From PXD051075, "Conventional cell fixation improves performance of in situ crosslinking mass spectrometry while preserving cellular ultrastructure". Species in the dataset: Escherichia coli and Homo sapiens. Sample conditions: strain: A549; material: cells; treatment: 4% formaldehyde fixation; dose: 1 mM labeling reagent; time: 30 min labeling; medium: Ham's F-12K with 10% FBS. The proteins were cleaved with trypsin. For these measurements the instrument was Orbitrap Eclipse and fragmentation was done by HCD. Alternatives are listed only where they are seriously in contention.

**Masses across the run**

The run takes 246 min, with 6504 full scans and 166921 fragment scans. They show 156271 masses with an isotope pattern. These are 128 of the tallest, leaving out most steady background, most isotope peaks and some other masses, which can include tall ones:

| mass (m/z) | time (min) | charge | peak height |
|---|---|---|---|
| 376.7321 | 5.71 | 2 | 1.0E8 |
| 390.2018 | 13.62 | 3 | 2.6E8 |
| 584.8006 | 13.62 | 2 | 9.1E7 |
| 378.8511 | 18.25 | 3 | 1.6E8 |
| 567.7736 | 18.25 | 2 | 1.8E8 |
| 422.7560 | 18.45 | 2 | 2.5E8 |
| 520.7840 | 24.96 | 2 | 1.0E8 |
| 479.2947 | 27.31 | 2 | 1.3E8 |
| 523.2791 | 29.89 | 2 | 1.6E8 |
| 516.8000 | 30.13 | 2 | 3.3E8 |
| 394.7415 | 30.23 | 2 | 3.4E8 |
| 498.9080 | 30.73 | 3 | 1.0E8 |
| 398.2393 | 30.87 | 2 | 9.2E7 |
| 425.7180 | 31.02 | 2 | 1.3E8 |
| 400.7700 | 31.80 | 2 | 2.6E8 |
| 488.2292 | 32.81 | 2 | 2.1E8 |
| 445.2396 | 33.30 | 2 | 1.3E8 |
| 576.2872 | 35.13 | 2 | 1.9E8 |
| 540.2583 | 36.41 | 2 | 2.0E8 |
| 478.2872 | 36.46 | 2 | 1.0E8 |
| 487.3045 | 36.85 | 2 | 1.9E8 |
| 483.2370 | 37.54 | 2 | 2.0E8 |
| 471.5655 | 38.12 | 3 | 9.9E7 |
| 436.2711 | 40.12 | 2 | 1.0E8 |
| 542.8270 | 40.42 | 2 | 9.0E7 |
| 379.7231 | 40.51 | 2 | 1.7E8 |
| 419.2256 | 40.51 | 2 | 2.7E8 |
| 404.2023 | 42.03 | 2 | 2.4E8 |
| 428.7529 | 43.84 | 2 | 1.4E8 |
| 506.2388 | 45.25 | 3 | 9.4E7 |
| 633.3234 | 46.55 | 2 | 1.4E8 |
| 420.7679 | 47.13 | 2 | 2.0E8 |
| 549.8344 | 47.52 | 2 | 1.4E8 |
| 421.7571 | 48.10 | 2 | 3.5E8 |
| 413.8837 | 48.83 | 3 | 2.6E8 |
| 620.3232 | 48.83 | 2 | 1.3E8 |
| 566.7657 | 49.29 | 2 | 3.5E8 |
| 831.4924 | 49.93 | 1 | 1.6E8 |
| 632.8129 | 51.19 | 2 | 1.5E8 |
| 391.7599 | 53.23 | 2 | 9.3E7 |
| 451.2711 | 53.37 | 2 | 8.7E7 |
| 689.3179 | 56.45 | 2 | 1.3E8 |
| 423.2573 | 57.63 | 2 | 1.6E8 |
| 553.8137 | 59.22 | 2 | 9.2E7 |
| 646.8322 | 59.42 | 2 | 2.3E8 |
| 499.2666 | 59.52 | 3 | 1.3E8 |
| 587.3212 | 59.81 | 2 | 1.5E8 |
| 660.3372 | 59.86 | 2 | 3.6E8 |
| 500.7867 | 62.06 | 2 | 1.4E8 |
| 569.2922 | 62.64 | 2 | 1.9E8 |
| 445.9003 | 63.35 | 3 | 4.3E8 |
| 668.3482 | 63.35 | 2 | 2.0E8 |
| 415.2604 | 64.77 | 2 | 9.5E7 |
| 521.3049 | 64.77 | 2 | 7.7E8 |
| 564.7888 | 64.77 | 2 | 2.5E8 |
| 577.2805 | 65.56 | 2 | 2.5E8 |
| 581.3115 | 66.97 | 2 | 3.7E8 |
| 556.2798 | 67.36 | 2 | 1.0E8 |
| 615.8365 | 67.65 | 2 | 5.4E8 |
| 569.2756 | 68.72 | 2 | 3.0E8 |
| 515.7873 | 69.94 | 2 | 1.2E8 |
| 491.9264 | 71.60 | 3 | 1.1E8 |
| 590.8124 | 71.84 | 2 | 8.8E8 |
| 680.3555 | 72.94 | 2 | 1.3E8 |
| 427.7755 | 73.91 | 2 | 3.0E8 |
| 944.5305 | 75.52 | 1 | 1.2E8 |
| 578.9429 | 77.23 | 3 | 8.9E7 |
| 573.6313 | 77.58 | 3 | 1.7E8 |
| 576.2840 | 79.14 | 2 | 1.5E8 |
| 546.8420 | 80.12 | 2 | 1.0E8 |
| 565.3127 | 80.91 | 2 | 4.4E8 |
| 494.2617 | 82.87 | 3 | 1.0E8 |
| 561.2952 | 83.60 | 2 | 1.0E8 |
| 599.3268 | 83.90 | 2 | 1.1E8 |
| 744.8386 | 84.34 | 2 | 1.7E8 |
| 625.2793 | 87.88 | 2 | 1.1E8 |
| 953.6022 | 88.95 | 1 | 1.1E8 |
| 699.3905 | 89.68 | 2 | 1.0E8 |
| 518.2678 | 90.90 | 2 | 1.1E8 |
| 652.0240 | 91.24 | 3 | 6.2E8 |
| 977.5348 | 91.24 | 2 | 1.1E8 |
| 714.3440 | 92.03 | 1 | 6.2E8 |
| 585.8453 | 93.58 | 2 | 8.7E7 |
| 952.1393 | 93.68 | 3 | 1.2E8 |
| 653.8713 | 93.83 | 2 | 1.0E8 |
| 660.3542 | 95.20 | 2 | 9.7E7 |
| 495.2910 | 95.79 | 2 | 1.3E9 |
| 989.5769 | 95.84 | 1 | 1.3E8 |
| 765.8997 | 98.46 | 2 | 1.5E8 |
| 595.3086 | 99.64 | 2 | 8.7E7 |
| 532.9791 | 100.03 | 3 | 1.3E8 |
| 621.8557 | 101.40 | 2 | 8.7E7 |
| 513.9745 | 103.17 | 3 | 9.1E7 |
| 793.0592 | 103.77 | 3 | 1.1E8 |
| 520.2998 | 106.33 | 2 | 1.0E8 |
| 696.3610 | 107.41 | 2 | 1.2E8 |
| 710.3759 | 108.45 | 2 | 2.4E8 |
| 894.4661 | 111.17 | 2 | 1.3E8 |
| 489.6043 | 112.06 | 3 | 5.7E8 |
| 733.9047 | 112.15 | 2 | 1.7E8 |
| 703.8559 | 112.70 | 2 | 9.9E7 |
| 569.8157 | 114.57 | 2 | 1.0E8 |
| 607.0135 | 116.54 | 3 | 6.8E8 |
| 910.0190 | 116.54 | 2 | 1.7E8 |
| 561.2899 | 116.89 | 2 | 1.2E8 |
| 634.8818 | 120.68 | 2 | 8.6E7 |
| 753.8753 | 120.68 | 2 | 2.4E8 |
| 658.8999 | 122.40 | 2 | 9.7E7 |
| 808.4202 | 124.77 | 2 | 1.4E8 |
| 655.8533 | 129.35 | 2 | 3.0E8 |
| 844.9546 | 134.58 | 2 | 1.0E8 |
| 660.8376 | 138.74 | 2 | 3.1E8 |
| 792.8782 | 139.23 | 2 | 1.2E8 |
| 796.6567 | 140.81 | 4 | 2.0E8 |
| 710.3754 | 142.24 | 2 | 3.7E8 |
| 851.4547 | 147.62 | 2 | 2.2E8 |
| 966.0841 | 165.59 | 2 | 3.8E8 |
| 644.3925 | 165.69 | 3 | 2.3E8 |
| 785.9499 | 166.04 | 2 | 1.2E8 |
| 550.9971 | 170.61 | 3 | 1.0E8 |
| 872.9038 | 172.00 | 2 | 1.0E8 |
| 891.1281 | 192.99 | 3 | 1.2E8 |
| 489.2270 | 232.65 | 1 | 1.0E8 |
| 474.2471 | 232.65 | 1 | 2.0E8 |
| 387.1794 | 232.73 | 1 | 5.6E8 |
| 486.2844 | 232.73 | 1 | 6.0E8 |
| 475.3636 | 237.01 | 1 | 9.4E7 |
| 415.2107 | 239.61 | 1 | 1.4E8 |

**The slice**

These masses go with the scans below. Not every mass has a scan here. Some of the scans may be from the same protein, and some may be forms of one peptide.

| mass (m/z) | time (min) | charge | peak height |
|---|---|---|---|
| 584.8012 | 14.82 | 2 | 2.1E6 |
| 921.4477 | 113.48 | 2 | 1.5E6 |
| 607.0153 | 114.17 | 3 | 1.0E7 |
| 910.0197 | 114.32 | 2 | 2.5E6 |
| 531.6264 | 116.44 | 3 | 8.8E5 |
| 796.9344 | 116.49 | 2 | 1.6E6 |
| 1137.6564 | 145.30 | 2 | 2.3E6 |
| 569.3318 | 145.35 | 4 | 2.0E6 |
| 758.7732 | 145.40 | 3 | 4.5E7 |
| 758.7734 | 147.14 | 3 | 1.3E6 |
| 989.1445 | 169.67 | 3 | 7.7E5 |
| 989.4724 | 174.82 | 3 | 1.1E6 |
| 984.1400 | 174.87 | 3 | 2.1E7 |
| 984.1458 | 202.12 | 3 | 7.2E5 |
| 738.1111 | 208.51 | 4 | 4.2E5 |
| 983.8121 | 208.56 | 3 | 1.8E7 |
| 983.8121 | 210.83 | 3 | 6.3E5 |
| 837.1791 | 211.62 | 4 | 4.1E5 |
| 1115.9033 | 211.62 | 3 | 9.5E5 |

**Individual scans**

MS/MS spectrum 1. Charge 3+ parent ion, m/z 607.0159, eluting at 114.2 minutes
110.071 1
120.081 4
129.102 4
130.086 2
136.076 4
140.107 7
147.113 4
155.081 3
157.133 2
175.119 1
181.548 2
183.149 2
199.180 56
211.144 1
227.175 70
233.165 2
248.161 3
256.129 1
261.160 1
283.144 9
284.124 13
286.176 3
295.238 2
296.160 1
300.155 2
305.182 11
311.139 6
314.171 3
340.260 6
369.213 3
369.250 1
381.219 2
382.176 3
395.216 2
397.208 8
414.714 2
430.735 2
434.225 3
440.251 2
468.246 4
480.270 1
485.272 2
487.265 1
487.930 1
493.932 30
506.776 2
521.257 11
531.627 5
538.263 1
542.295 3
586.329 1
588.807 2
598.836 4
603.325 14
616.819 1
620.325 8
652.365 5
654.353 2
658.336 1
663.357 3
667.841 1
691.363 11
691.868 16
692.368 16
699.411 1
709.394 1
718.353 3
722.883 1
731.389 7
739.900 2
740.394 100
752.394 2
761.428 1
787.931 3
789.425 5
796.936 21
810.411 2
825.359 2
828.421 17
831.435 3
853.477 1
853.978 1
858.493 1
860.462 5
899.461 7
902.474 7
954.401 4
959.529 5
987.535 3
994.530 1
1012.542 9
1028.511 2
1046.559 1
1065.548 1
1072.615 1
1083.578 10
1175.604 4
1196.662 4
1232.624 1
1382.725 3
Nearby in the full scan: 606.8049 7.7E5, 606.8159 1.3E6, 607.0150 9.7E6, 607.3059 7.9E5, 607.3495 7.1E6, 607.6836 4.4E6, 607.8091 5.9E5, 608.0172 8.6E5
Peak labels:
y1+ +K	147.113
y2+ +T	248.161
y3+ +G	305.182
y4+ +E	434.225
y5+ +S	521.257
y6+ +V	620.325
y7+ +A	691.363
y8+ +H	828.421
y8++	414.714
y9+ +K(+56.03)	1012.542
y9++	506.776
y10+ +A	1083.578
y10++	542.295
y11+ +L	1196.662
y11++	598.836
y12++ +E	663.357
y13+ +G	1382.725
y13++	691.868
y14++ +P	740.394
y14+++	493.932
y15++ +L	796.936
y15+++	531.627
y16++ +L	853.477
b2+ +LL	227.175
b3+ +L	340.260
y1-H2O+	129.102
y1-NH3+	130.086
y8-H2O+	810.411
y9-H2O+	994.530
y12-H2O++	654.353
y14-H2O++	731.389
y15-H2O++	787.931
a2+	199.180
internal-PG	155.081
internal-LP-CO	183.149
internal-LP	211.144
internal-PGE	284.124
internal-ELA-H2O	296.160
internal-GEL	300.155
internal-ELA	314.171
internal-LAK(+56.03)	369.250
internal-LPGE	397.208
internal-PGELA	468.246
internal-PGELAK(+56.03)	652.365
H immonium	110.071
y13++ isotope	692.368
y16++ isotope	853.978
Assignment: LLLPGELAK(+56.03)HAVSEGTK [90%]
From: Histone H2B type 1-K (H2BC12, O60814) (or a close relative)

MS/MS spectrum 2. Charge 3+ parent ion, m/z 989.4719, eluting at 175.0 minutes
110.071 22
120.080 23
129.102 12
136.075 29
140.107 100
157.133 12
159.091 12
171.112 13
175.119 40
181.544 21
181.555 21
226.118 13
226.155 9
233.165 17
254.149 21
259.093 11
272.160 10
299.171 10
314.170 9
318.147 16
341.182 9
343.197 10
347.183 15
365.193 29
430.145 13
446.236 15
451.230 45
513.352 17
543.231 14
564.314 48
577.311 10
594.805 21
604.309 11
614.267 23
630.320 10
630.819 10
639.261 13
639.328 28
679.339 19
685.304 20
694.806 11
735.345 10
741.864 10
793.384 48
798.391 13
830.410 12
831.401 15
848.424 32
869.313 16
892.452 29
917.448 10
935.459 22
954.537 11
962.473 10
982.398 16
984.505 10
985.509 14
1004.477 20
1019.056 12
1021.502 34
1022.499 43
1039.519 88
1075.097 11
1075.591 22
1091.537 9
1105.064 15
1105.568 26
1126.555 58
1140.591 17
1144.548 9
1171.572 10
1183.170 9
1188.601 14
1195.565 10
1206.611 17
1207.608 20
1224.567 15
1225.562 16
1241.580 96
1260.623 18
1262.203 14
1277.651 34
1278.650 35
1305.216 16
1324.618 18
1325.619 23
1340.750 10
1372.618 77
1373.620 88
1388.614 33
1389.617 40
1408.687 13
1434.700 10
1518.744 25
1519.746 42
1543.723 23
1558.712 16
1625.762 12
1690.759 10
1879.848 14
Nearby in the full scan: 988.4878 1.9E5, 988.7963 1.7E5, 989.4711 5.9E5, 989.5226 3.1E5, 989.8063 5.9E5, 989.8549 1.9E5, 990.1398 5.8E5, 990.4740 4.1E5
Peak labels:
y1+ +R	175.119
y3+ +FE	451.230
y3++	226.118
y4+ +I	564.314
y5+ +D	679.339
y6+ +N	793.384
y7+ +V	892.452
y8+ +F	1039.519
y9+ +S	1126.555
y21++	1195.565
b3+ +QVH	365.193
b7+	735.345
b8+ +I	848.424
b9+ +S	935.459
b10+ +S	1022.499
b11+ +K(+57.02)	1207.608
b11++	604.309
b12+ +A	1278.650
b14++ +M(+15.99)G	741.864
b15++ +I	798.391
b21++	1144.548
y8-H2O+	1021.502
b3-H2O+	347.183
b8-H2O+	830.410
b8-NH3+	831.401
b9-H2O+	917.448
b10-H2O+	1004.477
b12-H2O+	1260.623
b12-H2O++	630.819
internal-TGI-H2O	254.149
internal-TGI	272.160
internal-M(+15.99)GI	318.147
H immonium	110.071
F immonium	120.080
Assignment: QVHPDTGISSK(+57.02)AM(+15.99)GIMNSFVNDIFER [65%]; QVHPDTGISSK(+57.02)AMGIM(+15.99)NSFVNDIFER [5%]; another sequence or form [30%]
From: Histone H2B type 1-K (H2BC12, O60814) (or a close relative), if the peptide is right

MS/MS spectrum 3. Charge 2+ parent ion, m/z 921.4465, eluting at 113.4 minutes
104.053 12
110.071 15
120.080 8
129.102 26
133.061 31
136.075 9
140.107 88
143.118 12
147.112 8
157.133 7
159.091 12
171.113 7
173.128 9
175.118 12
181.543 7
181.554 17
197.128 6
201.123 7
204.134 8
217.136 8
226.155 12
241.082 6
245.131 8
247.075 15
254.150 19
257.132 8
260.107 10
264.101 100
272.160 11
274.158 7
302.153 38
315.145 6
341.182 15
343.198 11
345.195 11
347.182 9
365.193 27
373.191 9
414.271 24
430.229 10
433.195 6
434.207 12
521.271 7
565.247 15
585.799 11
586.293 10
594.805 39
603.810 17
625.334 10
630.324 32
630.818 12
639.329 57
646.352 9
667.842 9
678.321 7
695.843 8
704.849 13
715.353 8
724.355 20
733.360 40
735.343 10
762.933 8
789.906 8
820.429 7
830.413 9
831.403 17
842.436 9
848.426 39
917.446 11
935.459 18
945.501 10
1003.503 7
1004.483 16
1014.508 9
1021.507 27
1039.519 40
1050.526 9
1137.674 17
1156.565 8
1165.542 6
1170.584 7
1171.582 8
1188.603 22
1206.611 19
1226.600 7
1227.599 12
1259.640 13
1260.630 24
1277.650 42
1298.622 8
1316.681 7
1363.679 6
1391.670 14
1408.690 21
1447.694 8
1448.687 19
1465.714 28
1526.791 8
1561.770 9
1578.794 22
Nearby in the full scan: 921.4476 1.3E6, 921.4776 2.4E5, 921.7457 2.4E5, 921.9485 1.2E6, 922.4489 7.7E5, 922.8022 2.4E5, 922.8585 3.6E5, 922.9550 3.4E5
Peak labels:
y1+ +N	133.061
y2+ +M	264.101
y4+ +GI	434.207
y5+ +M	565.247
b3+ +QVH	365.193
b6+ +PDT	678.321
b7+ +G	735.343
b8+ +I	848.426
b9+ +S	935.459
b11+ +SK(+56.03)	1206.611
b11++	603.810
b12+ +A	1277.650
b12++	639.329
b13+ +M	1408.690
b13++	704.849
b14+ +G	1465.714
b14++	733.360
b15+ +I	1578.794
b15++	789.906
y2-NH3+	247.075
b3-H2O+	347.182
b8-H2O+	830.413
b8-NH3+	831.403
b9-H2O+	917.446
b10-H2O+	1004.483
b11-H2O+	1188.603
b11-H2O++	594.805
b12-H2O+	1259.640
b12-NH3+	1260.630
b12-H2O++	630.324
b12-NH3++	630.818
b13-NH3+	1391.670
b13-H2O++	695.843
b14-H2O+	1447.694
b14-NH3+	1448.687
b14-H2O++	724.355
b15-NH3+	1561.770
a8+	820.429
internal-GI-CO	143.118
internal-GI	171.113
internal-IS-CO	173.128
internal-IS	201.123
internal-IM-CO	217.136
internal-IM	245.131
internal-SK(+56.03)-H2O	254.150
internal-AMG	260.107
internal-SK(+56.03)	272.160
internal-MGI	302.153
internal-SK(+56.03)A	343.198
internal-AMGI	373.191
internal-SSK(+56.03)A	430.229
internal-MGIM	433.195
M immonium	104.053
H immonium	110.071
Assignment: QVHPDTGISSK(+56.03)AMGIMN [90%]
From: Histone H2B type 1-K (H2BC12, O60814) (or a close relative)

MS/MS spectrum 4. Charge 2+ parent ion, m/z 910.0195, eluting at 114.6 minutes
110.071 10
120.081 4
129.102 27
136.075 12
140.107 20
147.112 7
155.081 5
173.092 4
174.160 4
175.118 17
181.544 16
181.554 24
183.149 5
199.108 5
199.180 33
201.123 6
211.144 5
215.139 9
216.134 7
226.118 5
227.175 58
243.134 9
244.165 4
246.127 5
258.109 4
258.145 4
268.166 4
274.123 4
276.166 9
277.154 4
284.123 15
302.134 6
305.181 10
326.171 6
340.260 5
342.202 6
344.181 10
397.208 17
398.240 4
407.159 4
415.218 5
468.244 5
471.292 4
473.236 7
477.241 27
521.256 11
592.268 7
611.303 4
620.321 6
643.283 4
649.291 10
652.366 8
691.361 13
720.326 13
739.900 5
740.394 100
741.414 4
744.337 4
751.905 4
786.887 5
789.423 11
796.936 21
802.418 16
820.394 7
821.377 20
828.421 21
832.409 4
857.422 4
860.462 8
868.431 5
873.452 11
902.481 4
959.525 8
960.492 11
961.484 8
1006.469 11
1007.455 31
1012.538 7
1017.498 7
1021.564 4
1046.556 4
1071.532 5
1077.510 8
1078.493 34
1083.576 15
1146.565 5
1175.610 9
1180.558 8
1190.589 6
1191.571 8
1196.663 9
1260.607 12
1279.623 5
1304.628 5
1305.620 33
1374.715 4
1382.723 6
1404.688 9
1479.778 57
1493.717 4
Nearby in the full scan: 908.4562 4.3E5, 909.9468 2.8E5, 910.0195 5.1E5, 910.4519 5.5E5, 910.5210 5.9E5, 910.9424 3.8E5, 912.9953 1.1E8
Same neutral mass as scan 1, at another charge and at about the same time. The peaks in common include that scan's y7+, y8+, y9+, y10+, y11+, y13+, y14++ and y15++.
Peak labels:
y1+ +K	147.112
y3+ +GT	305.181
y5+ +SE	521.256
y6+ +V	620.321
y7+ +A	691.361
y8+ +H	828.421
y9+ +K(+56.03)	1012.538
y10+ +A	1083.576
y11+ +L	1196.663
y13+ +GE	1382.723
y14+ +P	1479.778
y14++	740.394
y15++ +L	796.936
b2+ +LL	227.175
b3+ +L	340.260
y1-H2O+	129.102
a2+	199.180
internal-AVS	258.145
internal-LPG	268.166
internal-PGE	284.123
internal-LPGE	397.208
internal-PGELA	468.244
internal-PGELAK(+56.03)	652.366
H immonium	110.071
Assignment: LLLPGELAK(+56.03)HAVSEGTK [90%]
From: Histone H2B type 1-K (H2BC12, O60814) (or a close relative)

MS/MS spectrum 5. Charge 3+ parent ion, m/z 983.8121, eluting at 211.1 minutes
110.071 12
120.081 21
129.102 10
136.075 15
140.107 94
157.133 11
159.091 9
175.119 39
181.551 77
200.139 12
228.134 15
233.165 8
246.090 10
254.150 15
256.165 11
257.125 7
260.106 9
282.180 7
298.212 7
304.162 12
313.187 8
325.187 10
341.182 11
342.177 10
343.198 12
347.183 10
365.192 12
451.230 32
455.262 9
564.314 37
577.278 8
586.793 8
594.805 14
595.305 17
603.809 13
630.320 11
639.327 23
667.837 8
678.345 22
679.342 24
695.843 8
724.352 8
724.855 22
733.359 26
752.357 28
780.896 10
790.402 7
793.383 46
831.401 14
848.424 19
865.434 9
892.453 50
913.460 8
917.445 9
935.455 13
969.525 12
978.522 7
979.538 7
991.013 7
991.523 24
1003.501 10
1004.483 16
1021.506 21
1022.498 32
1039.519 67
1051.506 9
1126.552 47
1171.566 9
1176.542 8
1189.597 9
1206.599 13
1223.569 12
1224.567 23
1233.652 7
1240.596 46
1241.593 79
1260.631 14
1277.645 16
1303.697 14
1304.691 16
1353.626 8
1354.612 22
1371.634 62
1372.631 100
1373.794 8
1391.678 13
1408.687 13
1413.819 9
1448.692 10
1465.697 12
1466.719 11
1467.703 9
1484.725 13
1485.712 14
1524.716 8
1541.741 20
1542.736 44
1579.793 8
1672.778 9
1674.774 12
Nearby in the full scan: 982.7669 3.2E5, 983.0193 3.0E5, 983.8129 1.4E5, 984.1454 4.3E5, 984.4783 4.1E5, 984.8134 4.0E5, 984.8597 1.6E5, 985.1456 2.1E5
Compared with scan 3, this peptide measures about 1107.54 Da heavier. The peaks in common include that scan's b8+, b9+, b11++, b12+, b12++, b13+, b14+ and b14++. Shifted by that mass: that scan's y1+ to 1240.596 (y10+ here), y2+ to 1371.634 (y11+ here), y4+ to 1541.741 (y13+ here), y5+ to 1672.778 (y14+ here).
Peak labels:
y1+ +R	175.119
y2+ +E	304.162
y3+ +F	451.230
y4+ +I	564.314
y5+ +D	679.342
y6+ +N	793.383
y7+ +V	892.453
y8+ +F	1039.519
y9+ +S	1126.552
y10+ +N	1240.596
y11+ +M	1371.634
y12+ +I	1484.725
y13+ +G	1541.741
y14+ +M	1672.778
y18++	1051.506
b2+ +QV	228.134
b3+ +H	365.192
b5+ +PD	577.278
b8+ +TGI	848.424
b9+ +S	935.455
b10+ +S	1022.498
b11++ +K(+56.03)	603.809
b12+ +A	1277.645
b12++	639.327
b13+ +M	1408.687
b14+ +G	1465.697
b14++	733.359
y8-H2O+	1021.506
y10-NH3+	1223.569
y11-H2O+	1353.626
y11-NH3+	1354.612
y12-H2O+	1466.719
y12-NH3+	1467.703
y13-NH3+	1524.716
b3-H2O+	347.183
b8-NH3+	831.401
b9-H2O+	917.445
b10-H2O+	1004.483
b11-H2O++	594.805
b12-NH3+	1260.631
b12-H2O++	630.320
b13-H2O++	695.843
b14-NH3+	1448.692
b14-H2O++	724.352
b15-H2O++	780.896
b23-NH3++	1241.593
a2+	200.139
internal-MN	246.090
internal-K(+56.03)A	256.165
internal-AMG	260.106
internal-SK(+56.03)A-H2O	325.187
internal-SK(+56.03)A	343.198
H immonium	110.071
F immonium	120.081
b11-H2O++ isotope	595.305
y11+ isotope	1372.631
Assignment: QVHPDTGISSK(+56.03)AMGIMNSFVNDIFER [90%]
From: Histone H2B type 1-K (H2BC12, O60814) (or a close relative)

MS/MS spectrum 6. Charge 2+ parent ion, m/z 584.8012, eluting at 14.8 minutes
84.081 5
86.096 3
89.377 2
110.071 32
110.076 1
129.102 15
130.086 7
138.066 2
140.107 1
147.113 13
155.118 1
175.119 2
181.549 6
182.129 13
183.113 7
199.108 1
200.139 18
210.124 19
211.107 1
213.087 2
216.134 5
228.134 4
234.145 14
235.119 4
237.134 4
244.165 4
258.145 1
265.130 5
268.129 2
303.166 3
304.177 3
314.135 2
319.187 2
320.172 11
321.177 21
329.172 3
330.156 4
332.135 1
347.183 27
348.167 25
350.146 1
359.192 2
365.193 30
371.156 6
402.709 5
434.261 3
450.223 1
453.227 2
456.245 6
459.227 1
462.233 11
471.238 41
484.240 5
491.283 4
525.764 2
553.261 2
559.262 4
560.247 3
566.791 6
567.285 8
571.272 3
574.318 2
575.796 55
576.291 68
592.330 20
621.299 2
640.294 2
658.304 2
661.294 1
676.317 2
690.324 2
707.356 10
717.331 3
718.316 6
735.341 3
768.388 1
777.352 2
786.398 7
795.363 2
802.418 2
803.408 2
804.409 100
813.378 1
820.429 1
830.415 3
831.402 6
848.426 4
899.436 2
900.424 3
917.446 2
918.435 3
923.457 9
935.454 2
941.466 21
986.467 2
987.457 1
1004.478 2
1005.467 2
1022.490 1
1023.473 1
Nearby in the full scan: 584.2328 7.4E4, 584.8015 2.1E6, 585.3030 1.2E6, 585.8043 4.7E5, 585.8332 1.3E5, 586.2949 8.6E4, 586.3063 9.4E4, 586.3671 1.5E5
Relative to scan 3, this peptide measures about 673.29 Da lighter. Recurring here: that scan's b3+, b7+, b8+ and b9+.
Peak labels:
y1+ +K	147.113
y2+ +S	234.145
y3+ +S	321.177
y4+ +I	434.261
y5+ +G	491.283
y6+ +T	592.330
y7+ +D	707.356
y8+ +P	804.409
y8++	402.709
y9+ +H	941.466
y9++	471.238
b2+ +QV	228.134
b3+ +H	365.193
b7+	735.341
b8+ +I	848.426
b9+ +S	935.454
b10+ +S	1022.490
y1-H2O+	129.102
y1-NH3+	130.086
y2-H2O+	216.134
y3-H2O+	303.166
y6-H2O+	574.318
y7-NH3+	690.324
y8-H2O+	786.398
y9-H2O+	923.457
y9-H2O++	462.233
b2-H2O+	210.124
b2-NH3+	211.107
b3-H2O+	347.183
b3-NH3+	348.167
b5-H2O+	559.262
b5-NH3+	560.247
b6-NH3+	661.294
b7-H2O+	717.331
b7-NH3+	718.316
b8-H2O+	830.415
b8-NH3+	831.402
b9-H2O+	917.446
b9-NH3+	918.435
b9-H2O++	459.227
b10-H2O+	1004.478
b10-NH3+	1005.467
a2+	200.139
a8+	820.429
parent-H2O++	575.796
parent-NH3++	576.291
internal-PD	213.087
internal-HP	235.119
internal-VH	237.134
internal-GIS	258.145
internal-PDT	314.135
internal-HPD	350.146
internal-TGIS	359.192
internal-PDTG	371.156
internal-PDTGI	484.240
internal-PDTGIS	571.272
K-NH3 immonium	84.081
L/I immonium	86.096
H immonium	110.071
Assignment: QVHPDTGISSK [99%]
From: Histone H2B type 1-K (H2BC12, O60814) (or a close relative)

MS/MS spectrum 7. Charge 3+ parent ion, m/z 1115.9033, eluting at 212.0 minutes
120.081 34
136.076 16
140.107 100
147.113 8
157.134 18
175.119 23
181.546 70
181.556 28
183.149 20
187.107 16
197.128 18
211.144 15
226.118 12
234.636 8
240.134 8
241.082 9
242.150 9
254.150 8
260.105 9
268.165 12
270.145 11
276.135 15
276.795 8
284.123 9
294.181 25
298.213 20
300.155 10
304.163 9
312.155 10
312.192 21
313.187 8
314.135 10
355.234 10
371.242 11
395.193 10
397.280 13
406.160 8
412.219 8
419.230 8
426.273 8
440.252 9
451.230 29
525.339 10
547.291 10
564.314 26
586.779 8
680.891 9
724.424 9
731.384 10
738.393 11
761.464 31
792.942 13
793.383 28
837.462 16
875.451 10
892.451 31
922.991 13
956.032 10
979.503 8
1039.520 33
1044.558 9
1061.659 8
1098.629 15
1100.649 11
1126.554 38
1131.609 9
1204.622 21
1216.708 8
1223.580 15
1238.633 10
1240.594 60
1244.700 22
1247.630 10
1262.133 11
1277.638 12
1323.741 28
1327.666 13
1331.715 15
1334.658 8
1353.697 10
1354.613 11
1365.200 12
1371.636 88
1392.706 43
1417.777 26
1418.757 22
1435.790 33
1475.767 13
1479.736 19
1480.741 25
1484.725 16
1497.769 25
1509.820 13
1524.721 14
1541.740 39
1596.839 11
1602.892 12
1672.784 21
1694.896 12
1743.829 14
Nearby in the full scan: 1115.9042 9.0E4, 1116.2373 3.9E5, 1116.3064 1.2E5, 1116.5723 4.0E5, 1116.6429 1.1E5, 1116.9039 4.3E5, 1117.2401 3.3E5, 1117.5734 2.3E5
Relative to scan 5, this peptide measures about 396.27 Da heavier. Recurring here: scan 5's y7+, y8+, y9+, y10+, y11+, y12+, y13+ and y14+. Shifted by that mass, divided by the ion's charge: that scan's b3+ to 761.464 (b6+ here), b8+ to 1244.700 (b11+ here), b10+ to 1418.757 (b13+ here), b12++ to 837.462 (b15++ here).
Peak labels:
y1+ +R	175.119
y2+ +E	304.163
y3+ +F	451.230
y3++	226.118
y4+ +I	564.314
y6+ +ND	793.383
y7+ +V	892.451
y8+ +F	1039.520
y9+ +S	1126.554
y10+ +N	1240.594
y11+ +M	1371.636
y12+ +I	1484.725
y13+ +G	1541.740
y14+ +M	1672.784
y15+ +A	1743.829
b3+ +VLK(+56.03)	397.280
b4+ +Q	525.339
b6+ +VH	761.464
b10+	1131.609
b11+ +I	1244.700
b13+ +SS	1418.757
b14+ +K(+56.03)	1602.892
b15++ +A	837.462
y4-NH3+	547.291
y11-NH3+	1354.613
y13-NH3+	1524.721
b14-H2O++	792.942
b19-H2O++	1044.558
a11+	1216.708
internal-AMG	260.105
internal-LK(+56.03)	298.213
internal-K(+56.03)Q	313.187
internal-PDT	314.135
internal-LK(+56.03)Q	426.273
F immonium	120.081
Assignment: VLK(+56.03)QVHPDTGISSK(+56.03)AMGIMNSFVNDIFER [90%]
From: Histone H2B type 1-K (H2BC12, O60814) (or a close relative)

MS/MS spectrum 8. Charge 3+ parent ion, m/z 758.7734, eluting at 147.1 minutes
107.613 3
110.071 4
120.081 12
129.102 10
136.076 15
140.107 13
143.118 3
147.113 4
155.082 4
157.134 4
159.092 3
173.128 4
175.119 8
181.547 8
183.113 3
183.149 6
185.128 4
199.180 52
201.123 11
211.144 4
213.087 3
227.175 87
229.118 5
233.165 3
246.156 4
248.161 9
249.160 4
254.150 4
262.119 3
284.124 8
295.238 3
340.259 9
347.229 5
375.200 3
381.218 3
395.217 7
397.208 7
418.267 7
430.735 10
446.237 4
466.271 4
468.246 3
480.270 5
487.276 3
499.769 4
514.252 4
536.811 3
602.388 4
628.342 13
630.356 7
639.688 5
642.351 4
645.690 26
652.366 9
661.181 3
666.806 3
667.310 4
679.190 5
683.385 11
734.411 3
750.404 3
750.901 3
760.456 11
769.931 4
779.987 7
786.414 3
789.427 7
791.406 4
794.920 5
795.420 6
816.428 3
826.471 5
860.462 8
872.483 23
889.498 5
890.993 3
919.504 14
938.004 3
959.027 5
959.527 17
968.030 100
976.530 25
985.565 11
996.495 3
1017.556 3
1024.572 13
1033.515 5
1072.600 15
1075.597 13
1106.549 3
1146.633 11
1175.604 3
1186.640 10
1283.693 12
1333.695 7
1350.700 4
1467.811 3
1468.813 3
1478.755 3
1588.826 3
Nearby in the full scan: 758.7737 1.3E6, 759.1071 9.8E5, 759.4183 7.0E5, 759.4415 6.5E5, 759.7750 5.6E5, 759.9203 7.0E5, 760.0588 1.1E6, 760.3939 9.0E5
Compared with scan 1, this peptide measures about 455.27 Da heavier. The peaks in common include scan 1's b2+, b3+, y1+ and y2+. Shifted by that mass: scan 1's y3+ to 760.456 (y7+ here), y4+ to 889.498 (y8+ here), y5+ to 976.530 (y9+ here), y6+ to 1075.597 (y10+ here), y7+ to 1146.633 (y11+ here).
Peak labels:
y1+ +K	147.113
y2+ +T	248.161
y3+ +V	347.229
y4+ +A	418.267
y5+ +K(+56.03)	602.388
y7+ +GT	760.456
y8+ +E	889.498
y9+ +S	976.530
y10+ +V	1075.597
y11+ +A	1146.633
y12+ +H	1283.693
y12++	642.351
y13+ +K(+56.03)	1467.811
y13++	734.411
y14++ +A	769.931
y15++ +L	826.471
y16++ +E	890.993
y17++ +G	919.504
y18++ +P	968.030
y18+++	645.690
y19++ +L	1024.572
y19+++	683.385
b2+ +LL	227.175
b3+ +L	340.259
y1-H2O+	129.102
y4-NH3++	201.123
y18-H2O++	959.027
y20-NH3++	1072.600
a2+	199.180
internal-PG	155.082
internal-LA-CO	157.134
internal-LP-CO	183.149
internal-LA	185.128
internal-LP	211.144
internal-PGE	284.124
internal-LPGE	397.208
internal-PGELA	468.246
internal-PGELAK(+56.03)	652.366
H immonium	110.071
y13+ isotope	1468.813
Assignment: LLLPGELAK(+56.03)HAVSEGTK(+56.03)AVTK [90%]
From: Histone H2B type 1-K (H2BC12, O60814) (or a close relative)

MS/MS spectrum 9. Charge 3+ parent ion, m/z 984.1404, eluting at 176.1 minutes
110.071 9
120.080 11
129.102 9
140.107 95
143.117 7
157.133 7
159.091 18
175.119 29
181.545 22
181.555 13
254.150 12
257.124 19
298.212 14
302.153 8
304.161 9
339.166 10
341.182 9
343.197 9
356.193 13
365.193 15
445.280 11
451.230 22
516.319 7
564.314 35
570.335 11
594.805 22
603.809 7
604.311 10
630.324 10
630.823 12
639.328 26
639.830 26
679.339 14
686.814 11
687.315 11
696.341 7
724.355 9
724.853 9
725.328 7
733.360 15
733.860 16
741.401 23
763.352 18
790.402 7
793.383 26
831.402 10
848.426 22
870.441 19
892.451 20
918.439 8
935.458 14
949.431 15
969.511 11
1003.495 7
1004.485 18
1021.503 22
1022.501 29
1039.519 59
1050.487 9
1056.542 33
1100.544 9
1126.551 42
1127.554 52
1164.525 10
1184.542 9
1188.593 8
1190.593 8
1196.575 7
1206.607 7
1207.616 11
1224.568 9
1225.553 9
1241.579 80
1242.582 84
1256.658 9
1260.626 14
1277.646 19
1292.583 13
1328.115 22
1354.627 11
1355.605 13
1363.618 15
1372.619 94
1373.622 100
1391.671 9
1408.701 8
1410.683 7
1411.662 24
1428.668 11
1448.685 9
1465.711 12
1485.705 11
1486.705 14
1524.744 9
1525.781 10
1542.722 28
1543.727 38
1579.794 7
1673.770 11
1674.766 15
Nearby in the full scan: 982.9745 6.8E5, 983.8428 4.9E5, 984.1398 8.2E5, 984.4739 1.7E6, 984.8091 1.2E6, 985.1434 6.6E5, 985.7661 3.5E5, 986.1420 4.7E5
Relative to scan 5, the neutral mass is about 0.98 Da heavier. Shared peaks include that scan's y2+, y3+, y4+, y5+, y6+, y7+, y8+ and y9+. Moved by the same mass, divided by the ion's charge: that scan's b11++ to 604.311, b12++ to 639.830, b14++ to 733.860.
Peak labels:
y1+ +R	175.119
y2+ +E	304.161
y3+ +F	451.230
y4+ +I	564.314
y5+ +D	679.339
y6+ +N	793.383
y7+ +V	892.451
y8+ +F	1039.519
y9+ +S	1126.551
b3+ +QVH	365.193
b8+	848.426
b9+ +S	935.458
b11+ +SK(+57.02)	1207.616
b11++	604.311
b12++ +A	639.830
b14++ +MG	733.860
b15+ +I	1579.794
b15++	790.402
y8-H2O+	1021.503
b8-NH3+	831.402
b9-NH3+	918.439
b10-H2O+	1004.485
b12-H2O+	1260.626
b12-H2O++	630.823
b13-H2O+	1391.671
b13-H2O++	696.341
b14-H2O+	1448.685
b14-H2O++	724.853
internal-MGI	302.153
H immonium	110.071
F immonium	120.080
y9+ isotope	1127.554
Assignment: QVHPDTGISSK(+57.02)AMGIMNSFVNDIFER [75%]; another sequence or form [25%]
From: Histone H2B type 1-K (H2BC12, O60814) (or a close relative), if the peptide is right

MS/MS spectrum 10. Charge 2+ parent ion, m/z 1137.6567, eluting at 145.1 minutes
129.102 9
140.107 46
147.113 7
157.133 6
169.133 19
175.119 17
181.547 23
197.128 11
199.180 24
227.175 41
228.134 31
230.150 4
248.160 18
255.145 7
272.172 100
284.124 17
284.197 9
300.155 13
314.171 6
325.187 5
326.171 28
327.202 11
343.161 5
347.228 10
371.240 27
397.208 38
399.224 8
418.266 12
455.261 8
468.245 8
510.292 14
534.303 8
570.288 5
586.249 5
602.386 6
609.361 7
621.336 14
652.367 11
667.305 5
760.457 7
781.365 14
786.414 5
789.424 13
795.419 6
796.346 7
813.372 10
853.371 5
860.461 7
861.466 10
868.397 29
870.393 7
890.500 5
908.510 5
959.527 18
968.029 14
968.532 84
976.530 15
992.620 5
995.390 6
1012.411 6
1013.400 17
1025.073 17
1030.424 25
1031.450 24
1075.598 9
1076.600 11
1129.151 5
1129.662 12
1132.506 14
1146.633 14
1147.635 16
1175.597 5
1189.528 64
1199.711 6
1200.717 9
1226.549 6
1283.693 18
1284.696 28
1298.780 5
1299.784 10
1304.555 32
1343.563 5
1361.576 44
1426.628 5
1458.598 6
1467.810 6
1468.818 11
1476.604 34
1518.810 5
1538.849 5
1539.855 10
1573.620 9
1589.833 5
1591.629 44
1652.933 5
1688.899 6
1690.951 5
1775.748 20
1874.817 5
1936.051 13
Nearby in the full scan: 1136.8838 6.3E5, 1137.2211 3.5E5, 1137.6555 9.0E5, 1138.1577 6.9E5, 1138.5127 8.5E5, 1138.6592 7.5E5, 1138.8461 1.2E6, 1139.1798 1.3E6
Same neutral mass as scan 8, at another charge, but 2 min earlier. The peaks in common include that scan's y5+, y7+, y9+, y10+, y11+, y12+, y13+ and y18++.
Peak labels:
y1+ +K	147.113
y2+ +T	248.160
y3+ +V	347.228
y4+ +A	418.266
y5+ +K(+56.03)	602.386
y7+ +GT	760.457
y9+ +SE	976.530
y10+ +V	1075.598
y11+ +A	1146.633
y12+ +H	1283.693
y13+ +K(+56.03)	1467.810
y14+ +A	1538.849
y18++	968.029
b2+ +LL	227.175
b11+	1199.711
b12+ +V	1298.780
y1-H2O+	129.102
y2-H2O+	230.150
a2+	199.180
parent-NH3++	1129.151
y10+ isotope	1076.600
parent-NH3++ isotope	1129.662
y11+ isotope	1147.635
b11+ isotope	1200.717
y12+ isotope	1284.696
Assignment: LLLPGELAK(+56.03)HAVSEGTK(+56.03)AVTK [90%]
From: Histone H2B type 1-K (H2BC12, O60814) (or a close relative)

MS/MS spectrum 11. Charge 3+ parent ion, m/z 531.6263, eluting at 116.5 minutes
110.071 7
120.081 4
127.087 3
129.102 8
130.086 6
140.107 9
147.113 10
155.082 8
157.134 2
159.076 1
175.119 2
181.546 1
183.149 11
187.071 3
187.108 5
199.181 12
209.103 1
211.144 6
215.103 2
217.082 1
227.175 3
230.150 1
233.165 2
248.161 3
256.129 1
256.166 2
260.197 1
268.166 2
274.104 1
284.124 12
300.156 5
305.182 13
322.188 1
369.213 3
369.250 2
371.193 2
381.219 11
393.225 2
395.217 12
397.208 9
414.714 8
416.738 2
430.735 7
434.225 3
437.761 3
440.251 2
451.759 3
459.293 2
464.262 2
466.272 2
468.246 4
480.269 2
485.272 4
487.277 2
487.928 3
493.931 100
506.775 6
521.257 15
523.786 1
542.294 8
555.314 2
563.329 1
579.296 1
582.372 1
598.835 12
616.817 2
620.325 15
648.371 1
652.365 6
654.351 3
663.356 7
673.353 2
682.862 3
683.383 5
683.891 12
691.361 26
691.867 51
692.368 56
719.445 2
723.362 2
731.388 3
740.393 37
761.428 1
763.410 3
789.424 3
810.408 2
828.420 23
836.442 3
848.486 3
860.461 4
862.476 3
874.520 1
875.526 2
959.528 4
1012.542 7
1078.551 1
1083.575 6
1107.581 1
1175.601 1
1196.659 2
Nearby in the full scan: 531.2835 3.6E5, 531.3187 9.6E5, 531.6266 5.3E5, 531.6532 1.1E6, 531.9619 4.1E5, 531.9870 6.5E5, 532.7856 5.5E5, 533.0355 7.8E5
Relative to scan 4, the neutral mass is about 226.17 Da lighter. Shared peaks include scan 4's y5+, y6+, y7+, y8+, y9+, y10+, y11+ and y14++.
Peak labels:
y1+ +K	147.113
y2+ +T	248.161
y3+ +G	305.182
y4+ +E	434.225
y5+ +S	521.257
y6+ +V	620.325
y7+ +A	691.361
y8+ +H	828.420
y8++	414.714
y9+ +K(+56.03)	1012.542
y9++	506.775
y10+ +A	1083.575
y10++	542.294
y11+ +L	1196.659
y11++	598.835
y12++ +E	663.356
y13++ +G	691.867
y14++ +P	740.393
y14+++	493.931
b2+ +LP	211.144
b3+ +G	268.166
b4+ +E	397.208
b8++	451.759
b9++ +A	487.277
b13++	673.353
y1-H2O+	129.102
y1-NH3+	130.086
y2-H2O+	230.150
y4-NH3++	209.103
y8-H2O+	810.408
y12-H2O++	654.351
y13-H2O++	682.862
y14-H2O++	731.388
a2+	183.149
a4+	369.213
internal-PG-CO	127.087
internal-PG	155.082
internal-GT	159.076
internal-GE	187.071
internal-VS	187.108
internal-SE	217.082
internal-AK(+56.03)	256.166
internal-SEG	274.104
internal-PGE	284.124
internal-GEL	300.156
internal-K(+56.03)H	322.188
internal-LAK(+56.03)	369.250
internal-GELA	371.193
internal-AK(+56.03)H	393.225
internal-AK(+56.03)HA	464.262
internal-PGELA	468.246
internal-PGELAK(+56.03)	652.365
H immonium	110.071
y13++ isotope	692.368
Assignment: LPGELAK(+56.03)HAVSEGTK [90%]
From: Histone H2B type 1-K (H2BC12, O60814) (or a close relative)

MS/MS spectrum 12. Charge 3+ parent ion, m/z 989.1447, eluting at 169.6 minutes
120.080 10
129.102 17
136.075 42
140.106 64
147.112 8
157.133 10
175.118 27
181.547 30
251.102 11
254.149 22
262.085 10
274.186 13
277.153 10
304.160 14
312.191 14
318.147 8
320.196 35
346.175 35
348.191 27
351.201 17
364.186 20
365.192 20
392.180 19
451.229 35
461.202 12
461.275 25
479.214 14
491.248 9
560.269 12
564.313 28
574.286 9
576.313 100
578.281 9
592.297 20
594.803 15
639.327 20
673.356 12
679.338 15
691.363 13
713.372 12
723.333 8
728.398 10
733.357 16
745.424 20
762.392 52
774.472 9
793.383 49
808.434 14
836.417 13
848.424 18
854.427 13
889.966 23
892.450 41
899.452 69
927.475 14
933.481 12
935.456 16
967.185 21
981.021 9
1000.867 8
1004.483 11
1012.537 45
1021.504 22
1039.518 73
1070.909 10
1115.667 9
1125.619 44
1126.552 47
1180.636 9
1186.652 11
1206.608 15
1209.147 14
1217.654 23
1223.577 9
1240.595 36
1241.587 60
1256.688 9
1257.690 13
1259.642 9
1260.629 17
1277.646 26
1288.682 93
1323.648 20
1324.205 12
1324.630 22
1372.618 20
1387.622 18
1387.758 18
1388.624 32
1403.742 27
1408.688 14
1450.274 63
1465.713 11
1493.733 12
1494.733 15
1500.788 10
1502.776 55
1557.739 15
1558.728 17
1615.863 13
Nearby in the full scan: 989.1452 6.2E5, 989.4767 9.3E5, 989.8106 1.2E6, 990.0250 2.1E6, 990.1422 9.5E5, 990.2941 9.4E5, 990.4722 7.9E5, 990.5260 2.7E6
Relative to scan 5, the neutral mass is about 16.00 Da heavier. Shared peaks include scan 5's y3+, y4+, y5+, y6+, y7+, y8+, y9+ and y10+. Shifted by that mass: that scan's y11+ to 1387.622, y13+ to 1557.739.
Peak labels:
y1+ +R	175.118
y2+ +E	304.160
y3+ +F	451.229
y4+ +I	564.313
y5+ +D	679.338
y6+ +N	793.383
y7+ +V	892.450
y8+ +F	1039.518
y9+ +S	1126.552
y10+ +N	1240.595
y11+ +M(+15.99)	1387.622
y13+ +GI	1557.739
b3+ +QVH	365.192
b8+	848.424
b9+ +S	935.456
b11+ +SK(+56.03)	1206.608
b12+ +A	1277.646
b12++	639.327
b13+ +M	1408.688
b14+ +G	1465.713
b14++	733.357
y8-H2O+	1021.504
y10-NH3+	1223.577
y13-CH4SO+	1493.733
b10-H2O+	1004.483
b11-H2O++	594.803
b12-H2O+	1259.642
b12-NH3+	1260.629
internal-GIM(+15.99)	318.147
F immonium	120.080
y13-CH4SO+ isotope	1494.733
Assignment: QVHPDTGISSK(+56.03)AMGIM(+15.99)NSFVNDIFER [90%]
From: Histone H2B type 1-K (H2BC12, O60814) (or a close relative)

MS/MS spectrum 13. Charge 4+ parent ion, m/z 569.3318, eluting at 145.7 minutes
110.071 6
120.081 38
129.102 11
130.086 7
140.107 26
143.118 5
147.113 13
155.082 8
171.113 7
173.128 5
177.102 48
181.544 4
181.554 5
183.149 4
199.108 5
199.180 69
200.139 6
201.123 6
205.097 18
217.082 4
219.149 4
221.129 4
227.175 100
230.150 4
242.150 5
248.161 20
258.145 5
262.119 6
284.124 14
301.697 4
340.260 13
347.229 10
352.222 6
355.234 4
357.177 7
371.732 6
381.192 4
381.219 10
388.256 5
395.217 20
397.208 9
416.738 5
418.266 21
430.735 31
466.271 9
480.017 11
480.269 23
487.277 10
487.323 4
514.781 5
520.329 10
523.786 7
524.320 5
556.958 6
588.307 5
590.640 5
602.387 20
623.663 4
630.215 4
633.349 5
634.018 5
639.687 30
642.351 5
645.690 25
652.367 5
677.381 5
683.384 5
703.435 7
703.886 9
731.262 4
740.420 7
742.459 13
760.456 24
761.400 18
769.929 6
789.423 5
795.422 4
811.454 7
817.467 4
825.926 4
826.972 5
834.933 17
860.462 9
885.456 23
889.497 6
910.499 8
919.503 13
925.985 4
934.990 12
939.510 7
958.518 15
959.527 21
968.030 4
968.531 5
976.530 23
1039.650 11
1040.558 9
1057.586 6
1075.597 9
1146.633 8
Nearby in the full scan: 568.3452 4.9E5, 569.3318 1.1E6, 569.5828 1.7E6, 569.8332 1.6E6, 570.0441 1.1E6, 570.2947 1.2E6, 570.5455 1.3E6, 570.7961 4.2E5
Same neutral mass as scan 8, at another charge. Shared peaks include that scan's y10+, y11+, y12++, y14++, y17++, y18++, y18+++ and y19+++.
Peak labels:
y1+ +K	147.113
y2+ +T	248.161
y3+ +V	347.229
y4+ +A	418.266
y5+ +K(+56.03)	602.387
y5++	301.697
y6+ +T	703.435
y6++	352.222
y7+ +G	760.456
y8+ +E	889.497
y9+ +S	976.530
y10+ +V	1075.597
y11+ +A	1146.633
y12++ +H	642.351
y14++ +AK(+56.03)	769.929
y17++ +GEL	919.503
y18++ +P	968.030
y18+++	645.690
y19+++ +L	683.384
b2+ +LL	227.175
b3+ +L	340.260
y1-H2O+	129.102
y1-NH3+	130.086
y2-H2O+	230.150
y4-NH3++	201.123
y9-H2O+	958.518
y10-H2O+	1057.586
y12-H2O++	633.349
y15-H2O++	817.467
y17-H2O++	910.499
a2+	199.180
internal-AV-CO	143.118
internal-PG	155.082
internal-AV	171.113
internal-SE	217.082
internal-AVS	258.145
internal-PGE	284.124
internal-K(+56.03)AV	355.234
internal-LPGE	397.208
internal-PGELAK(+56.03)	652.367
H immonium	110.071
y18++ isotope	968.531
Assignment: LLLPGELAK(+56.03)HAVSEGTK(+56.03)AVTK [90%]
From: Histone H2B type 1-K (H2BC12, O60814) (or a close relative)

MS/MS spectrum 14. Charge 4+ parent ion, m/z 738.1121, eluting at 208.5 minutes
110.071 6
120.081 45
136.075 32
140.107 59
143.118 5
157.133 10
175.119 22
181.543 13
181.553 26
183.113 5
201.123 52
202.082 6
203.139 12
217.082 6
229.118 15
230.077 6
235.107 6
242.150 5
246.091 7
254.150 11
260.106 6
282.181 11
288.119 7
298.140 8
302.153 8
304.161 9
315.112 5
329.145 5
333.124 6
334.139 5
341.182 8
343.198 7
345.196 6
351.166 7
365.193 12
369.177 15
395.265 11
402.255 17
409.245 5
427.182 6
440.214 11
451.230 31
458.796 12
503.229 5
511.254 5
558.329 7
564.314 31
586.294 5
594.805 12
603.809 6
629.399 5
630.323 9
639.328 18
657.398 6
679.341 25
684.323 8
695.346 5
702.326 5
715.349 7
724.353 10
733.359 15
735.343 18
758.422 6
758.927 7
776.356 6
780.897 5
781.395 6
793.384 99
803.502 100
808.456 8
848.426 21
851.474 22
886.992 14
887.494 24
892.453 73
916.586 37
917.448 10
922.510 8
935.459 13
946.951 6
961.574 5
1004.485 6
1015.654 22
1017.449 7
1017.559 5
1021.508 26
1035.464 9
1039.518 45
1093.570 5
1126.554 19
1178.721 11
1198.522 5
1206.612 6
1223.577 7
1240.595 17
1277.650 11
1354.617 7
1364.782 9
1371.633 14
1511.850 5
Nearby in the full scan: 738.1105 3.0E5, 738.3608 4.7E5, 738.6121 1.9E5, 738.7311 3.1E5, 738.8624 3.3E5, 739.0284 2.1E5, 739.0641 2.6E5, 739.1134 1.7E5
The same neutral mass as scan 5, in a different charge state, but 3 min earlier. The peaks in common include scan 5's y4+, y5+, y6+, y7+, y8+, y9+, y10+ and y11+.
Peak labels:
y1+ +R	175.119
y2+ +E	304.161
y3+ +F	451.230
y4+ +I	564.314
y5+ +D	679.341
y6+ +N	793.384
y7+ +V	892.453
y8+ +F	1039.518
y9+ +S	1126.554
y10+ +N	1240.595
y11+ +M	1371.633
b3+ +QVH	365.193
b7+	735.343
b8+ +I	848.426
b9+ +S	935.459
b11+ +SK(+56.03)	1206.612
b11++	603.809
b12+ +A	1277.650
b12++	639.328
b14++ +MG	733.359
y6-NH3+	776.356
y8-H2O+	1021.508
y8-H2O++	511.254
y10-NH3+	1223.577
y11-NH3+	1354.617
b9-H2O+	917.448
b10-H2O+	1004.485
b11-H2O++	594.805
b12-H2O++	630.323
b14-H2O++	724.353
b15-H2O++	780.897
b15-NH3++	781.395
b18-H2O++	946.951
internal-IS-H2O	183.113
internal-IS	201.123
internal-NS	202.082
internal-DT	217.082
internal-DI	229.118
internal-ND	230.077
internal-SF	235.107
internal-MN	246.091
internal-AMG	260.106
internal-MGI	302.153
internal-MNS-H2O	315.112
internal-VND	329.145
internal-MNS	333.124
internal-SK(+56.03)A	343.198
H immonium	110.071
F immonium	120.081
Assignment: QVHPDTGISSK(+56.03)AMGIMNSFVNDIFER [85%]; another sequence or form [15%]
From: Histone H2B type 1-K (H2BC12, O60814) (or a close relative)

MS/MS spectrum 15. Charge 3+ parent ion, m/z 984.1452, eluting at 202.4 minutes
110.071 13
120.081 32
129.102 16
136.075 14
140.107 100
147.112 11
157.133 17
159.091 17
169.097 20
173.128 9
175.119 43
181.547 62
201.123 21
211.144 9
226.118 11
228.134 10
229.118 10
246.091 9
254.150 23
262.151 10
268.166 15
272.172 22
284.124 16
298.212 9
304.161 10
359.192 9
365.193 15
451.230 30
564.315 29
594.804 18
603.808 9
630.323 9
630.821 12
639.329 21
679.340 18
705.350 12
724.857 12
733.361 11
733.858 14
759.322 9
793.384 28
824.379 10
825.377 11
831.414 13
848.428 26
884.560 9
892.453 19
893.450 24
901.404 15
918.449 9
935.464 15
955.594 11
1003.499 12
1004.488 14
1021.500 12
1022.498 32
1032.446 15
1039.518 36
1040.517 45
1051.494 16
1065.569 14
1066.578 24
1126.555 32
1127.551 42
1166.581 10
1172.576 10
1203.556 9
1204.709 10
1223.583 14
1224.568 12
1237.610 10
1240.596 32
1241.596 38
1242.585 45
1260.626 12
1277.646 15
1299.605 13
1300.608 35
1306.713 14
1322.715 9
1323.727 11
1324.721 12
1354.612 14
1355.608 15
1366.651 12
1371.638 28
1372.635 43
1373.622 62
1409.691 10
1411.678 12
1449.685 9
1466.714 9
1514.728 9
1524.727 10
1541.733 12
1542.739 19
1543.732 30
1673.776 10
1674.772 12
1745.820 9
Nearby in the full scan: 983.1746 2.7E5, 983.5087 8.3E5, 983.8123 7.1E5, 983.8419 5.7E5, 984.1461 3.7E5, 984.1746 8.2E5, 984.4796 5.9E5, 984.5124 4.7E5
Against scan 14, the neutral mass is about 0.99 Da heavier. The peaks in common include scan 14's y4+, y5+, y6+, y7+, y8+, y9+, y10+ and y11+. Shifted by that mass, divided by the ion's charge: that scan's b14++ to 733.858.
Peak labels:
y1+ +R	175.119
y2+ +E	304.161
y3+ +F	451.230
y3++	226.118
y4+ +I	564.315
y5+ +D	679.340
y6+ +N	793.384
y7+ +V	892.453
y8+ +F	1039.518
y9+ +S	1126.555
y10+ +N	1240.596
y11+ +M	1371.638
y13+ +GI	1541.733
y25++	1411.678
b2+ +QV	228.134
b3+ +H	365.193
b8+	848.428
b9+ +S	935.464
b10+ +S	1022.498
b13+ +K(+57.02)AM	1409.691
b13++	705.350
b14+ +G	1466.714
b14++	733.858
y8-H2O+	1021.500
y11-NH3+	1354.612
y13-NH3+	1524.727
b10-H2O+	1004.488
b12-H2O+	1260.626
b12-H2O++	630.821
b14-NH3+	1449.685
b14-H2O++	724.857
b21-H2O++	1127.551
b23-H2O++	1241.596
internal-TGIS	359.192
H immonium	110.071
F immonium	120.081
y8+ isotope	1040.517
y11-NH3+ isotope	1355.608
y11+ isotope	1372.635
y13+ isotope	1542.739
y13+ 2nd isotope	1543.732
Assignment: QVHPDTGISSK(+57.02)AMGIMNSFVNDIFER [75%]; another sequence or form [25%]
From: Histone H2B type 1-K (H2BC12, O60814) (or a close relative), if the peptide is right

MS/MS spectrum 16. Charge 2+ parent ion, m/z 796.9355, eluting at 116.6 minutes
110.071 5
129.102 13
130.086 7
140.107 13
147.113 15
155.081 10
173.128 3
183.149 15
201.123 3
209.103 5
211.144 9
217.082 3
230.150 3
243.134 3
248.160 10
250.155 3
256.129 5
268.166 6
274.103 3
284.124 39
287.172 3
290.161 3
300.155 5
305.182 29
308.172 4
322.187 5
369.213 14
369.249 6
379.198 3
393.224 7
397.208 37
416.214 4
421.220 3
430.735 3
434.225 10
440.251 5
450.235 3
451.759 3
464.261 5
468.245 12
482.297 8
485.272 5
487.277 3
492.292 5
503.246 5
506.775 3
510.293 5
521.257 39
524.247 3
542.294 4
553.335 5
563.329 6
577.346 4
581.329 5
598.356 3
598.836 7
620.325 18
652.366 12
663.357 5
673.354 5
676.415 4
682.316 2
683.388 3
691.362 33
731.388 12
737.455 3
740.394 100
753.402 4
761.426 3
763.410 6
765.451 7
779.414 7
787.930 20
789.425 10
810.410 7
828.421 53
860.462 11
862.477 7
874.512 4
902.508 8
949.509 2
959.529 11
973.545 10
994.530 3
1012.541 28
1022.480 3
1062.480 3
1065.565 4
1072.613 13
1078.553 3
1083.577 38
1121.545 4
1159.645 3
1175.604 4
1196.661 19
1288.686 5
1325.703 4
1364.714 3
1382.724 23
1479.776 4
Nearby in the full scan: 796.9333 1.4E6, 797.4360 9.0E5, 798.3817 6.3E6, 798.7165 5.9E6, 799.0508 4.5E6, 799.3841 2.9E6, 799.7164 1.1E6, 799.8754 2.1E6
The same neutral mass as scan 11, in a different charge state and at about the same time. Recurring here: scan 11's y9+, y9++, y10+, y10++, y11+, y11++, y12++ and y14++.
Peak labels:
y1+ +K	147.113
y2+ +T	248.160
y3+ +G	305.182
y4+ +E	434.225
y5+ +S	521.257
y6+ +V	620.325
y7+ +A	691.362
y8+ +H	828.421
y9+ +K(+56.03)	1012.541
y9++	506.775
y10+ +A	1083.577
y10++	542.294
y11+ +L	1196.661
y11++	598.836
y12+ +E	1325.703
y12++	663.357
y13+ +G	1382.724
y14+ +P	1479.776
y14++	740.394
b2+ +LP	211.144
b3+ +G	268.166
b4+ +E	397.208
b5+ +L	510.293
b6+ +A	581.329
b7+ +K(+56.03)	765.451
b8+ +H	902.508
b8++	451.759
b9+ +A	973.545
b9++	487.277
b10+ +V	1072.613
b11+ +S	1159.645
b12+ +E	1288.686
b13++ +G	673.354
y1-H2O+	129.102
y1-NH3+	130.086
y2-H2O+	230.150
y3-H2O+	287.172
y4-H2O+	416.214
y5-H2O+	503.246
y8-H2O+	810.410
y9-H2O+	994.530
y10-H2O+	1065.565
y13-H2O+	1364.714
y14-H2O++	731.388
b3-H2O+	250.155
b4-H2O+	379.198
a2+	183.149
a4+	369.213
a5+	482.297
a6+	553.335
a7+	737.455
a8+	874.512
parent-H2O++	787.930
internal-PG	155.081
internal-HA	209.103
internal-SE	217.082
internal-EL	243.134
internal-SEG	274.103
internal-PGE	284.124
internal-GEL	300.155
internal-HAV	308.172
internal-K(+56.03)H	322.187
internal-LAK(+56.03)	369.249
internal-AK(+56.03)H	393.224
internal-AK(+56.03)HA	464.261
internal-PGELA	468.245
internal-K(+56.03)HAV	492.292
internal-PGELAK(+56.03)	652.366
H immonium	110.071
Assignment: LPGELAK(+56.03)HAVSEGTK [90%]
From: Histone H2B type 1-K (H2BC12, O60814) (or a close relative)

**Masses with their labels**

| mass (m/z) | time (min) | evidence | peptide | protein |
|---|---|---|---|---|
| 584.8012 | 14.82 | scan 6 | QVHPDTGISSK | H2BC12 (or a close relative) |
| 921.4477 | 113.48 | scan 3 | QVHPDTGISSK(+56.03)AMGIMN | H2BC12 (or a close relative) |
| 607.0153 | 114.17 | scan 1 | LLLPGELAK(+56.03)HAVSEGTK | H2BC12 (or a close relative) |
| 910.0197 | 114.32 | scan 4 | LLLPGELAK(+56.03)HAVSEGTK | H2BC12 (or a close relative) |
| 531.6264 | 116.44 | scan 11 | LPGELAK(+56.03)HAVSEGTK | H2BC12 (or a close relative) |
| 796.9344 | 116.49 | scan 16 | LPGELAK(+56.03)HAVSEGTK | H2BC12 (or a close relative) |
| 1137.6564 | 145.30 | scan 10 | LLLPGELAK(+56.03)HAVSEGTK(+56.03)AVTK | H2BC12 (or a close relative) |
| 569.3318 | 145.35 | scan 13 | LLLPGELAK(+56.03)HAVSEGTK(+56.03)AVTK | H2BC12 (or a close relative) |
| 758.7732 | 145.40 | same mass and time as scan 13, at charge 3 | LLLPGELAK(+56.03)HAVSEGTK(+56.03)AVTK | H2BC12 (or a close relative) |
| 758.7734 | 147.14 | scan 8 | LLLPGELAK(+56.03)HAVSEGTK(+56.03)AVTK | H2BC12 (or a close relative) |
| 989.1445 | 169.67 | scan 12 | QVHPDTGISSK(+56.03)AMGIM(+15.99)NSFVNDIFER | H2BC12 (or a close relative) |
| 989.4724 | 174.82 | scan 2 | QVHPDTGISSK(+57.02)AM(+15.99)GIMNSFVNDIFER (uncertain) | H2BC12 (or a close relative), if the peptide is right |
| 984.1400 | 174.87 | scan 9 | QVHPDTGISSK(+57.02)AMGIMNSFVNDIFER (uncertain) | H2BC12 (or a close relative), if the peptide is right |
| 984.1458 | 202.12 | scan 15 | QVHPDTGISSK(+57.02)AMGIMNSFVNDIFER (uncertain) | H2BC12 (or a close relative), if the peptide is right |
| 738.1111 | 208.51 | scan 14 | QVHPDTGISSK(+56.03)AMGIMNSFVNDIFER | H2BC12 (or a close relative) |
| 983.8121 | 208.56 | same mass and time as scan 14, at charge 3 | QVHPDTGISSK(+56.03)AMGIMNSFVNDIFER | H2BC12 (or a close relative) |
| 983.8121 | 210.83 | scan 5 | QVHPDTGISSK(+56.03)AMGIMNSFVNDIFER | H2BC12 (or a close relative) |
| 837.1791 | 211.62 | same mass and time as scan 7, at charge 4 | VLK(+56.03)QVHPDTGISSK(+56.03)AMGIMNSFVNDIFER | H2BC12 (or a close relative) |
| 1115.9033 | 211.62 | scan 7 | VLK(+56.03)QVHPDTGISSK(+56.03)AMGIMNSFVNDIFER | H2BC12 (or a close relative) |

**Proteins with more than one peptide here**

- Scans 1, 3, 4, 5, 6, 7, 8, 10, 11, 12, 13, 14 and 16: 7 peptides of Histone H2B type 1-K (H2BC12, O60814). These scans cover residues 45-73 and 101-121 of its 126 residues. Each could also come from a close relative. Scans 2, 9 and 15 may belong here too.